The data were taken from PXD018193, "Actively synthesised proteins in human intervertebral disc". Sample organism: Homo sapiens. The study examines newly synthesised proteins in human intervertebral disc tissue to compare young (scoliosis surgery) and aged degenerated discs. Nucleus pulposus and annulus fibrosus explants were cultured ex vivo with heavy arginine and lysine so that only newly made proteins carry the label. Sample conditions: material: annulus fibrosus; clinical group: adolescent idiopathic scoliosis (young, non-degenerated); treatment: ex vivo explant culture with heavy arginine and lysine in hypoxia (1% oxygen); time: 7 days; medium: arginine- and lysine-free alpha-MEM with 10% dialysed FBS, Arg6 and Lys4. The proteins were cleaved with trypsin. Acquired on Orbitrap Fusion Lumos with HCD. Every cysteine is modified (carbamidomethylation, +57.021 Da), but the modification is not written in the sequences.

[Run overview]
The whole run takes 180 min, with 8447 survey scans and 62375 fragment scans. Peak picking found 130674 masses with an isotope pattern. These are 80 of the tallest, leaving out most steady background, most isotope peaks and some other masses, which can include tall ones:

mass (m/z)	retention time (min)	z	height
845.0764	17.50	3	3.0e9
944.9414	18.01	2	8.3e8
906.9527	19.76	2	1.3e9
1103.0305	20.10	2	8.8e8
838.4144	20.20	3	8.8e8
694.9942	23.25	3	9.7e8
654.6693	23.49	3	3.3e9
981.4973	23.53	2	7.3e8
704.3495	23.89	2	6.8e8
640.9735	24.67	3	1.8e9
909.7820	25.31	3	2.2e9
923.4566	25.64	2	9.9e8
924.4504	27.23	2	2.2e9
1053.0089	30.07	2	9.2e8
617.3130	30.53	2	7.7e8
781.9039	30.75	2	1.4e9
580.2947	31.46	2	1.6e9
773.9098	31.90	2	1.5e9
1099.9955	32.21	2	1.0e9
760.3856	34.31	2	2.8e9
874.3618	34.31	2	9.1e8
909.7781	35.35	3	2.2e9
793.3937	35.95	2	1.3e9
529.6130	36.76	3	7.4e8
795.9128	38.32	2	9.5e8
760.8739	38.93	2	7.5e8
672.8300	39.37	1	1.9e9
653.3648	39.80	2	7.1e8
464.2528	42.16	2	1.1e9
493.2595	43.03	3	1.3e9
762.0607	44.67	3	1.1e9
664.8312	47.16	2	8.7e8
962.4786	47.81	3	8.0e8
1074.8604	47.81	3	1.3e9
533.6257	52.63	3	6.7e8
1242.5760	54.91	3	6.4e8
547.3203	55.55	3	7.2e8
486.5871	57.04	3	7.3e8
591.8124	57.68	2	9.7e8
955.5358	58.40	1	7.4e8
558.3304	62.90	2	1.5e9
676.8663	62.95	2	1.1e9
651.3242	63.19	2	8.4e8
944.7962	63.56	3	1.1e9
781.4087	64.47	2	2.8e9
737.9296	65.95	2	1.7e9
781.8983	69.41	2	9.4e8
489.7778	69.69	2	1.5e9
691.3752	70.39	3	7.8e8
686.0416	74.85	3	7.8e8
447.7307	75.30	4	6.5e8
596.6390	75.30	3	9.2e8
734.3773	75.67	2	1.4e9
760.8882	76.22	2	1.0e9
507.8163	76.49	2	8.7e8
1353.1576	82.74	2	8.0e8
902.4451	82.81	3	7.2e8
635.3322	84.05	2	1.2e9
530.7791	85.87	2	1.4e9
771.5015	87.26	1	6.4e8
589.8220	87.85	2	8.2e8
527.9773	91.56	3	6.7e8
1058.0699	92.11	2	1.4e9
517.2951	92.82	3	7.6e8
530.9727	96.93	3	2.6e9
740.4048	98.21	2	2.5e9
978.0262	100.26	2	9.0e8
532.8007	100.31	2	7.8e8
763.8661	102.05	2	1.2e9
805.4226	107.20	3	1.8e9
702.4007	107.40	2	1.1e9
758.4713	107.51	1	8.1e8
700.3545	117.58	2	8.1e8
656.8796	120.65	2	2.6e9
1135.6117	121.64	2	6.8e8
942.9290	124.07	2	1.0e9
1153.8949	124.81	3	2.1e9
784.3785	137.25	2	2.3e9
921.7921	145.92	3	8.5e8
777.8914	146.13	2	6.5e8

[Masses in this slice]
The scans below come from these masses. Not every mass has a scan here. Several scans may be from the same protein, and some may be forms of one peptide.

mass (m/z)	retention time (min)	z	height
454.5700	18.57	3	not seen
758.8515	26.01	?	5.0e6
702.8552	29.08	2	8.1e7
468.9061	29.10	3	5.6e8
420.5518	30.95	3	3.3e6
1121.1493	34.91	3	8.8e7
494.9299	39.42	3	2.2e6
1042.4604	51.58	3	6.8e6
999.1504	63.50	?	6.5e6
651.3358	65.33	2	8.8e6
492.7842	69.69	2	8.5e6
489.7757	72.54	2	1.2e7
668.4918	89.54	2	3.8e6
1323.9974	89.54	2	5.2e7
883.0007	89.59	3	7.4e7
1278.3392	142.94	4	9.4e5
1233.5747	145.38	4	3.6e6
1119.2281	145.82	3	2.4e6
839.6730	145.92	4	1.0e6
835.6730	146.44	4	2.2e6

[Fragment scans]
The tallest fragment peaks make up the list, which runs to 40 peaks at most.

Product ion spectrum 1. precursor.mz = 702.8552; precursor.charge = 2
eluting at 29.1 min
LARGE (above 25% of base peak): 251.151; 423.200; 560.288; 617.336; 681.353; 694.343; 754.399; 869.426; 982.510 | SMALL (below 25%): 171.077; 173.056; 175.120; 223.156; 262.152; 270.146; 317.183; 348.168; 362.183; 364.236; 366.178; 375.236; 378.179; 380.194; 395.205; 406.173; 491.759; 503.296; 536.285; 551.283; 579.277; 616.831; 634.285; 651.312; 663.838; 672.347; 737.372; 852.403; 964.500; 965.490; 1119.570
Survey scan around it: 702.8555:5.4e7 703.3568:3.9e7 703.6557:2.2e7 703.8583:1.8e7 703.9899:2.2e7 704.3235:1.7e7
Annotated peaks:
b1 173.06
y1 175.12
LH-CO internal 223.16
LH internal 251.15
y2 262.15
LHL internal 364.24
HLD internal 366.18
y3 375.24
a3 395.21
b3 423.20
y8++ 491.76
y4 503.30
b4 536.29
y9-H2O++ 551.28
y9++ 560.29
y10++ 616.83
y5 617.34
b5 651.31
precursor-NH3++ 694.34
y6-NH3 737.37
y6 754.40
y7-NH3 852.40
y7 869.43
y8-H2O 964.50
y8-NH3 965.49
y8 982.51
y9 1119.57
Candidate: [Carbamyl]-ELHLDHNQISR 0.90
Source protein: Fibromodulin (FMOD, Q06828)

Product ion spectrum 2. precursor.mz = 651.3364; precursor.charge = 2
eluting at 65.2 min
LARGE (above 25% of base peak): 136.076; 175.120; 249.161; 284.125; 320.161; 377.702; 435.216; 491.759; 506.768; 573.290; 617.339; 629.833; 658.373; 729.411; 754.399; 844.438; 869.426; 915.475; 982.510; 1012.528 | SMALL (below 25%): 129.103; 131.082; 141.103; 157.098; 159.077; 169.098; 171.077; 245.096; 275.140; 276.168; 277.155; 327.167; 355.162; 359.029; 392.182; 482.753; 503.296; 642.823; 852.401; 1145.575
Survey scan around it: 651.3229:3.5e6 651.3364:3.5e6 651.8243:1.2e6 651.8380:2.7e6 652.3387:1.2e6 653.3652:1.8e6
Annotated peaks:
a1 129.10
Imm-Y 136.08
b1 157.10
y1 175.12
YL-CO internal 249.16
y2 276.17
YL internal 277.16
b2 320.16
y6++ 377.70
YLD internal 392.18
y7++ 435.22
y8-H2O++ 482.75
y8++ 491.76
y4 503.30
y9++ 573.29
y5 617.34
precursor-NH3++ 642.82
y6 754.40
y7-NH3 852.40
y7 869.43
y8 982.51
y9 1145.58
Candidate: [Carbamyl]-LYLDHNNLTR 0.90
Source protein: Fibromodulin (FMOD, Q06828)

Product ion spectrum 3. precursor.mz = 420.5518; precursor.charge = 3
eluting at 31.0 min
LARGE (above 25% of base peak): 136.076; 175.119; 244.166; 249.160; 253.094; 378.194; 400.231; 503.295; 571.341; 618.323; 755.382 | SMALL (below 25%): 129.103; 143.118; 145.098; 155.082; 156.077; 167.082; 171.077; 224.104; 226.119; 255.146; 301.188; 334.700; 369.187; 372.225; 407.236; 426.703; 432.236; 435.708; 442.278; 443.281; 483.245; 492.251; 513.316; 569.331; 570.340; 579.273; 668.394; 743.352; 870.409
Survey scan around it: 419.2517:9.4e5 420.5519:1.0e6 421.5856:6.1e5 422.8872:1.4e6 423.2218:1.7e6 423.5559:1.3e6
Annotated peaks:
Imm-Y 136.08
y1 175.12
a2 249.16
DH internal 253.09
y6-H2O++ 369.19
y6++ 378.19
y7-H2O++ 426.70
y7++ 435.71
y8-H2O++ 483.25
y8++ 492.25
y4 503.30
y5 618.32
y6 755.38
y7 870.41
Candidate: LYLDHN[Deamidated]NLTR 0.98
Source protein: Fibromodulin (FMOD, Q06828)

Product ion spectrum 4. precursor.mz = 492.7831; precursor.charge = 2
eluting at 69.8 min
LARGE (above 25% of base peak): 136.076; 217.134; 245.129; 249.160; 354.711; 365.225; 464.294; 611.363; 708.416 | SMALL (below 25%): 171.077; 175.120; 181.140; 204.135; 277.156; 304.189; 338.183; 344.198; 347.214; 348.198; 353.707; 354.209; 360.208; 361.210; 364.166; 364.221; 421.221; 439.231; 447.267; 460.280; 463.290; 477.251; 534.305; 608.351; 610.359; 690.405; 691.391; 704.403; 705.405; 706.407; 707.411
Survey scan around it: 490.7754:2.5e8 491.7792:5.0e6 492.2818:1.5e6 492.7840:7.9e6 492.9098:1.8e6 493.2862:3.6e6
Annotated peaks:
Imm-Y 136.08
y1 181.14
PF-CO internal 217.13
PF internal 245.13
a2 249.16
b2 277.16
PFV internal 344.20
y3-H2O 347.21
y3-NH3 348.20
y6++ 354.71
y3 365.23
y4-NH3 447.27
y4 464.29
y5 611.36
y6-H2O 690.41
y6-NH3 691.39
y6 708.42
Candidate: YLPFVPSR[Label:13C(6)] 0.90
Source protein: Fibromodulin (FMOD, Q06828)

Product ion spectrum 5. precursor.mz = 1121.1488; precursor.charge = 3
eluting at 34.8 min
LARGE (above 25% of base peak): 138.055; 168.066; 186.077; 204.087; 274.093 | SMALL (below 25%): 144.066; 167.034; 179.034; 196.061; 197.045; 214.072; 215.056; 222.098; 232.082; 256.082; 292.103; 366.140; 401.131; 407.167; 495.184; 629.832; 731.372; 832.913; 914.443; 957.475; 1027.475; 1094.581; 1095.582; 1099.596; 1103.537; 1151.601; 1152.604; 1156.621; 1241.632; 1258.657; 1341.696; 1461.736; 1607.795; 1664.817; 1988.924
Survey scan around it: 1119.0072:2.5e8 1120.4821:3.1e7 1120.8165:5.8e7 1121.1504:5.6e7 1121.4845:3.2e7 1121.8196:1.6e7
Annotated peaks: none made
Candidate: not identified

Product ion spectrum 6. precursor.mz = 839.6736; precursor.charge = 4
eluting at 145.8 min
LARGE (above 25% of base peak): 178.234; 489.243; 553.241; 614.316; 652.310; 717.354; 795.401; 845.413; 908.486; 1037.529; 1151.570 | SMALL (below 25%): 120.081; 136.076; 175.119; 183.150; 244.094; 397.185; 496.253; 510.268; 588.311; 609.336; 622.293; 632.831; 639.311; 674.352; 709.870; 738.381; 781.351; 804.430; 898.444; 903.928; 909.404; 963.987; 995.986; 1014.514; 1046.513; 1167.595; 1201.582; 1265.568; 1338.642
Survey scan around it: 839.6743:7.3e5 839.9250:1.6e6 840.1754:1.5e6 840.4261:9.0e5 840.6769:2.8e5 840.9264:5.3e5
Annotated peaks:
Imm-Y 136.08
y1 175.12
EN internal 244.09
PNNA internal 397.19
y5-CH4SO 489.24
b5 496.25
PNNAL internal 510.27
y5 553.24
y6-CH4SO 588.31
b6 609.34
PNNALE internal 639.31
y6 652.31
y7-CH4SO 717.35
b7 738.38
y7 781.35
b8 795.40
y8-CH4SO 845.41
y15++ 903.93
b9 908.49
y8 909.40
y17-CH4SO++ 963.99
y17++ 995.99
y18-CH4SO++ 1014.51
b10 1037.53
y18++ 1046.51
b11 1151.57
b21++ 1167.60
y11-CH4SO 1201.58
y12-CH4SO 1338.64
Candidate: VPNNALEGLENLTALYLQHNEIQEVGSSM[Oxidation]R 0.85; or PVNNALEGLENLTALYLQHNEIQEVGSSM[Oxidation]R 0.15
The order of two neighbouring residues is in doubt.
Source protein: Fibromodulin (FMOD, Q06828)

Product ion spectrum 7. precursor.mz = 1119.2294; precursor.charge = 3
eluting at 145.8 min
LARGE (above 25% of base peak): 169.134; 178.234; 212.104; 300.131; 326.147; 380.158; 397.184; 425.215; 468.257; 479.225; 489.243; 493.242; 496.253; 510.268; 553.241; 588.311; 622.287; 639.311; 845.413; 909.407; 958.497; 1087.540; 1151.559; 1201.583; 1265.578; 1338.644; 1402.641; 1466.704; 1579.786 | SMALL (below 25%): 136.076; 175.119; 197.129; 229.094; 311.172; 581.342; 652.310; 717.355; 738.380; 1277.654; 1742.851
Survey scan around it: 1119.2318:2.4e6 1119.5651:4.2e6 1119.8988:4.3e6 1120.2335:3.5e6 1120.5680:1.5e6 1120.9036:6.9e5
Same neutral mass as scan 6, at another charge and at about the same time. The peaks in common include scan 6's b5, b7, y1, y5, y6 and y8.
Annotated peaks:
Imm-Y 136.08
a2 169.13
y1 175.12
b2 197.13
NNA internal 300.13
b3 311.17
PNN internal 326.15
PNNA internal 397.18
b4 425.22
a5 468.26
b5-NH3 479.23
y5-CH4SO 489.24
b5 496.25
PNNAL internal 510.27
y5 553.24
y6-CH4SO 588.31
PNNALE internal 639.31
y6 652.31
y7-CH4SO 717.36
b7 738.38
y8-CH4SO 845.41
y8 909.41
y9-CH4SO 958.50
y10-CH4SO 1087.54
y11-CH4SO 1201.58
y11 1265.58
y12-CH4SO 1338.64
y12 1402.64
y13-CH4SO 1466.70
y14-CH4SO 1579.79
y15-CH4SO 1742.85
Candidate: VPNNALEGLENLTALYLQHNEIQEVGSSM[Oxidation]R 0.90
Source protein: Fibromodulin (FMOD, Q06828)

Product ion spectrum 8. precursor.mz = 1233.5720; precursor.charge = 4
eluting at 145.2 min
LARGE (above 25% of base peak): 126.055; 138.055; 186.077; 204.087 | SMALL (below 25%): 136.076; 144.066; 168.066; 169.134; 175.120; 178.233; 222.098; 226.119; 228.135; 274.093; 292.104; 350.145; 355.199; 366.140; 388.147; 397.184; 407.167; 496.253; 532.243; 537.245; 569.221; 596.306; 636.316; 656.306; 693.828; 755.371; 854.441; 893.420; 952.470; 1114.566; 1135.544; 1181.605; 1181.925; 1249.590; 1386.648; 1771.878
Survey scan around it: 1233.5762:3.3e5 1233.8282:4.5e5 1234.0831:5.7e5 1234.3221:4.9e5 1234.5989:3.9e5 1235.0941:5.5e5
Annotated peaks: none made
Candidate: not identified

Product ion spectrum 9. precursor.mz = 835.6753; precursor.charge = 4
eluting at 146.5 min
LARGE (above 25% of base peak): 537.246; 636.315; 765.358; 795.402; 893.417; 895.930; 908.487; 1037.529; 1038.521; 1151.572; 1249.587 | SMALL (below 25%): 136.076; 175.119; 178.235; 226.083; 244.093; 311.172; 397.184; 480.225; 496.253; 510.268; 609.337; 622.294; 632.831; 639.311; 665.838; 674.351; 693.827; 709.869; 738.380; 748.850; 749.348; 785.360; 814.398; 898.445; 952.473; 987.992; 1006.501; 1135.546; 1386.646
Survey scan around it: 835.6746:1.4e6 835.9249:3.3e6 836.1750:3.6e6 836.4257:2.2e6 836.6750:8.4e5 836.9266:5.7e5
Compared with scan 6, the neutral mass is about 15.99 Da lighter. Recurring here: that scan's b5, b6, b7, b8, b9, b10, b11 and y1. Moved by the same mass, divided by the ion's charge: that scan's y5 to 537.25, y6 to 636.32, y7 to 765.36, y8 to 893.42, y15++ to 895.93.
Annotated peaks:
Imm-Y 136.08
y1 175.12
EN-H2O internal 226.08
EN internal 244.09
b3 311.17
PNNA internal 397.18
y4 480.23
b5 496.25
PNNAL internal 510.27
y5 537.25
b6 609.34
y6 636.32
PNNALE internal 639.31
y12++ 693.83
b7 738.38
y13-H2O++ 748.85
y13-NH3++ 749.35
y7 765.36
b8 795.40
y14++ 814.40
y8 893.42
y15++ 895.93
b9 908.49
y16++ 952.47
y17++ 987.99
y9 1006.50
b10 1037.53
y18++ 1038.52
y10 1135.55
b11 1151.57
y11 1249.59
y12 1386.65
Candidate: VPNNALEGLENLTALYLQHNEIQEVGSSMR 0.85; or PVNNALEGLENLTALYLQHNEIQEVGSSMR 0.15
The order of two neighbouring residues is in doubt.
Source protein: Fibromodulin (FMOD, Q06828)

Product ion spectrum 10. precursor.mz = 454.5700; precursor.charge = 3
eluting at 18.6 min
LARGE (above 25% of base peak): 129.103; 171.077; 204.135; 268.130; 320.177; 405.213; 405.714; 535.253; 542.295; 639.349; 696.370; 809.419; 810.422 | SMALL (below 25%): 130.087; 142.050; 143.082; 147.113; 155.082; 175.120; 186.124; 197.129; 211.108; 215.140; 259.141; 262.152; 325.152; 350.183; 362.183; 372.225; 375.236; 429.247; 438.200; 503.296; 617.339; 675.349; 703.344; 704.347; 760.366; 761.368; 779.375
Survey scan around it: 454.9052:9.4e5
Against scan 1, the neutral mass is about 43.01 Da lighter. Shared peaks include scan 1's y1, y2, y3, y4 and y5.
Annotated peaks:
y1 175.12
a2 215.14
y2 262.15
b3-H2O 362.18
y3 375.24
y4 503.30
y5 617.34
Candidate: ELHLDHNQISR 0.90
Source protein: Fibromodulin (FMOD, Q06828)

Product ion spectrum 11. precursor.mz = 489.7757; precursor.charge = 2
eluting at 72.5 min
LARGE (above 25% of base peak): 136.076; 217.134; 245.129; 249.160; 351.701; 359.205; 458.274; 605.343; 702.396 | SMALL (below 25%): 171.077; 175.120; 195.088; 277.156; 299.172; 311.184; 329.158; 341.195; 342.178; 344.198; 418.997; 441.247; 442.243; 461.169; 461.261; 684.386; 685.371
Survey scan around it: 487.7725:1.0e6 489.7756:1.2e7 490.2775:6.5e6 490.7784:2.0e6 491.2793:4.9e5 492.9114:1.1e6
Against scan 4, this peptide measures about 6.01 Da lighter. Recurring here: scan 4's b2. Moved by the same mass: that scan's y1 to 175.12, y3 to 359.21, y4 to 458.27, y5 to 605.34, y6 to 702.40.
Annotated peaks:
Imm-Y 136.08
y1 175.12
PF-CO internal 217.13
PF internal 245.13
a2 249.16
b2 277.16
y3-H2O 341.20
y3-NH3 342.18
PFV internal 344.20
y6++ 351.70
y3 359.21
y4-NH3 441.25
y4 458.27
y5 605.34
y6-H2O 684.39
y6-NH3 685.37
y6 702.40
Candidate: YLPFVPSR 0.99
Source protein: Fibromodulin (FMOD, Q06828)

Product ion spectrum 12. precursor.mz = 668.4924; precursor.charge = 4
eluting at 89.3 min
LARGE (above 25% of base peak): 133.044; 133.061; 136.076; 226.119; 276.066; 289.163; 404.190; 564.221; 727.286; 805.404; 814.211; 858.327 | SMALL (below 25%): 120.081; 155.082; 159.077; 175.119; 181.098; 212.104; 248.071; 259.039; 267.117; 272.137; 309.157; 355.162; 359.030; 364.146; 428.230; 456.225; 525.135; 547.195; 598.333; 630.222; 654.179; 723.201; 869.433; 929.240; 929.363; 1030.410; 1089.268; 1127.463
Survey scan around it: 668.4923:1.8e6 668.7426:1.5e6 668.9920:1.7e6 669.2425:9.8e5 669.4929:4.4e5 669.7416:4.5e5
Annotated peaks:
Imm-F 120.08
Imm-C(cam) 133.04
Imm-Y 136.08
y1 175.12
PN internal 212.10
PQ internal 226.12
a2 248.07
y2-NH3 272.14
b2 276.07
y2 289.16
PPN internal 309.16
y5++ 364.15
y3 404.19
PPNF internal 456.23
y4-NH3 547.20
y4 564.22
b5 654.18
y5 727.29
b6 814.21
y6 858.33
b7 929.24
y7 929.36
y8 1030.41
b8 1089.27
y9 1127.46
Candidate: DCPQECDCPPNFPTAMYCDNR and an aluminium ion in place of three protons (+23.958 Da), position not fixed by the fragments 0.90
Source protein: Fibromodulin (FMOD, Q06828)

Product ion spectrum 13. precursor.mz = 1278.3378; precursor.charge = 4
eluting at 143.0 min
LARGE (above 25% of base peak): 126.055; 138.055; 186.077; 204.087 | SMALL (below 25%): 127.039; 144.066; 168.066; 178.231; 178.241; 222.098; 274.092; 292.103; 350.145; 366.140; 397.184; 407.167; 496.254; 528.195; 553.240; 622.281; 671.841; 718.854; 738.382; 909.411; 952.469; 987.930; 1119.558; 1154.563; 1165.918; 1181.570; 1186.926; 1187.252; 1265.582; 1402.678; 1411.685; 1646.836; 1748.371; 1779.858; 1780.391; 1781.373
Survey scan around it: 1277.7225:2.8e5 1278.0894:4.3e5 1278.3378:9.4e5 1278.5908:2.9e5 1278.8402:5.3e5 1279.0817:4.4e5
Annotated peaks: none made
Candidate: not identified

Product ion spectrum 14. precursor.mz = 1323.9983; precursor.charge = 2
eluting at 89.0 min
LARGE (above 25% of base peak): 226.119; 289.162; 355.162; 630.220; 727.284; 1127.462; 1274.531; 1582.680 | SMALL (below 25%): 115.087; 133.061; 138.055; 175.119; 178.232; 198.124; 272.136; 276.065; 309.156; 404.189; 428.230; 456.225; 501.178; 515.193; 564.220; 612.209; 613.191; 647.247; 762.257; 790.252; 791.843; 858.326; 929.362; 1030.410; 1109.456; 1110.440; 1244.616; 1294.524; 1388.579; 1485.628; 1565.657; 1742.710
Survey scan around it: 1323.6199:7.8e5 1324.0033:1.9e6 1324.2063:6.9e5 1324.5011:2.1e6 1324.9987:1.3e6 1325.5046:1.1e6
Relative to scan 12, the neutral mass is about 23.96 Da lighter. The peaks in common include that scan's y2, y3, y4, y5, y6, y7, y8 and y9. Moved by the same mass: that scan's b5 to 630.22, b6 to 790.25.
Annotated peaks:
y1 175.12
PQ-CO internal 198.12
PQ internal 226.12
y2-NH3 272.14
b2 276.07
y2 289.16
PPN internal 309.16
PQE internal 355.16
y3 404.19
PPNF internal 456.23
b4 501.18
CPQE internal 515.19
y4 564.22
b5-H2O 612.21
b5-NH3 613.19
b5 630.22
y5 727.28
a6 762.26
b6 790.25
y13++ 791.84
y6 858.33
y7 929.36
y8 1030.41
y9-H2O 1109.46
y9-NH3 1110.44
y9 1127.46
y10 1274.53
y11 1388.58
y12 1485.63
y13-NH3 1565.66
y13 1582.68
y14 1742.71
Candidate: DCPQECDCPPNFPTAMYCDNR 0.99
Source protein: Fibromodulin (FMOD, Q06828)

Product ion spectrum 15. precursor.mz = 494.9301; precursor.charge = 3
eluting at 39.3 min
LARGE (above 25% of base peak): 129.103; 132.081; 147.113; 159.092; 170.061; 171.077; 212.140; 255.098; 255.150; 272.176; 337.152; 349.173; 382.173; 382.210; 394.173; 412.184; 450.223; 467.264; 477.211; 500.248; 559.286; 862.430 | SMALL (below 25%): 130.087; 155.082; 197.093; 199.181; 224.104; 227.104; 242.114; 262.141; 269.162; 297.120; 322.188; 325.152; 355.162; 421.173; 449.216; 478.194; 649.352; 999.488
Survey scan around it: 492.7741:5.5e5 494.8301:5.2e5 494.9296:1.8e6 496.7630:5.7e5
Annotated peaks:
y1-H2O 129.10
y1-NH3 130.09
y1 147.11
Imm-W 159.09
y2 262.14
a2 272.18
ALH internal 322.19
y3 349.17
y4 450.22
y9++ 500.25
y8 862.43
y9 999.49
Candidate: WIALHGNQITSDK 0.99
Source protein: Fibromodulin (FMOD, Q06828)

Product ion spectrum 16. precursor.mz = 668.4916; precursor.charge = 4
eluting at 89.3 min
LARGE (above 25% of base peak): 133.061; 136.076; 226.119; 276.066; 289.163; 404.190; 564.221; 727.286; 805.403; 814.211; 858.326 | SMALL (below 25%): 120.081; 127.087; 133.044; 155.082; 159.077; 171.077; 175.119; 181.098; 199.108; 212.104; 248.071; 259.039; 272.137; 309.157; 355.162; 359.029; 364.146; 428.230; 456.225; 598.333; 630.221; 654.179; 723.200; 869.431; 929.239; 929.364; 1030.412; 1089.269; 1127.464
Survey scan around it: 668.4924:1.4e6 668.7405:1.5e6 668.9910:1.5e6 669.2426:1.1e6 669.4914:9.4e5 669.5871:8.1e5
Same precursor as scan 12 and at about the same time. Recurring here: that scan's y3, y4, y5, y5++, y6, y7, y8 and y9.
Annotated peaks:
Imm-F 120.08
Imm-C(cam) 133.04
Imm-Y 136.08
y1 175.12
PT-H2O internal 181.10
PT internal 199.11
PN internal 212.10
PQ internal 226.12
a2 248.07
y2-NH3 272.14
b2 276.07
y2 289.16
PPN internal 309.16
y5++ 364.15
y3 404.19
PPNF internal 456.23
y4 564.22
b5 654.18
y5 727.29
b6 814.21
y6 858.33
b7 929.24
y7 929.36
y8 1030.41
b8 1089.27
y9 1127.46
Candidate: DCPQECDCPPNFPTAMYCDNR + an aluminium ion in place of three protons (+23.958 Da) (site open) 0.90
Source protein: Fibromodulin (FMOD, Q06828)

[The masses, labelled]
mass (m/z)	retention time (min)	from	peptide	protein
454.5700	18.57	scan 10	ELHLDHNQISR	FMOD
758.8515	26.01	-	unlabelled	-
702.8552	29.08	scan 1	[Carbamyl]-ELHLDHNQISR	FMOD
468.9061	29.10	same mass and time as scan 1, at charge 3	[Carbamyl]-ELHLDHNQISR	FMOD
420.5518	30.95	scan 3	LYLDHN[Deamidated]NLTR	FMOD
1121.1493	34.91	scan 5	unlabelled	-
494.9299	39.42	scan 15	WIALHGNQITSDK	FMOD
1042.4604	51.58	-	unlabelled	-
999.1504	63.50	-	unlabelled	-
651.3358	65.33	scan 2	[Carbamyl]-LYLDHNNLTR	FMOD
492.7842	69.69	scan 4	YLPFVPSR[Label:13C(6)]	FMOD
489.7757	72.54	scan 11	YLPFVPSR	FMOD
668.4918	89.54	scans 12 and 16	DCPQECDCPPNFPTAMYCDNR plus an aluminium ion in place of three protons (+23.958 Da), site not determined	FMOD
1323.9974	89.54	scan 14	DCPQECDCPPNFPTAMYCDNR	FMOD
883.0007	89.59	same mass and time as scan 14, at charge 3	DCPQECDCPPNFPTAMYCDNR	FMOD
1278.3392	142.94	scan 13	unlabelled	-
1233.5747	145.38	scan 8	unlabelled	-
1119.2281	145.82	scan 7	VPNNALEGLENLTALYLQHNEIQEVGSSM[Oxidation]R	FMOD
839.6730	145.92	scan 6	VPNNALEGLENLTALYLQHNEIQEVGSSM[Oxidation]R	FMOD
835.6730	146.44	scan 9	VPNNALEGLENLTALYLQHNEIQEVGSSMR	FMOD

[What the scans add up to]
- Scans 1, 2, 3, 4, 6, 7, 9, 10, 11, 12, 14, 15 and 16: 6 peptides of Fibromodulin (FMOD, Q06828). These scans cover residues 75-95, 99-106, 133-145, 160-169 and 180-220 of its 376 residues.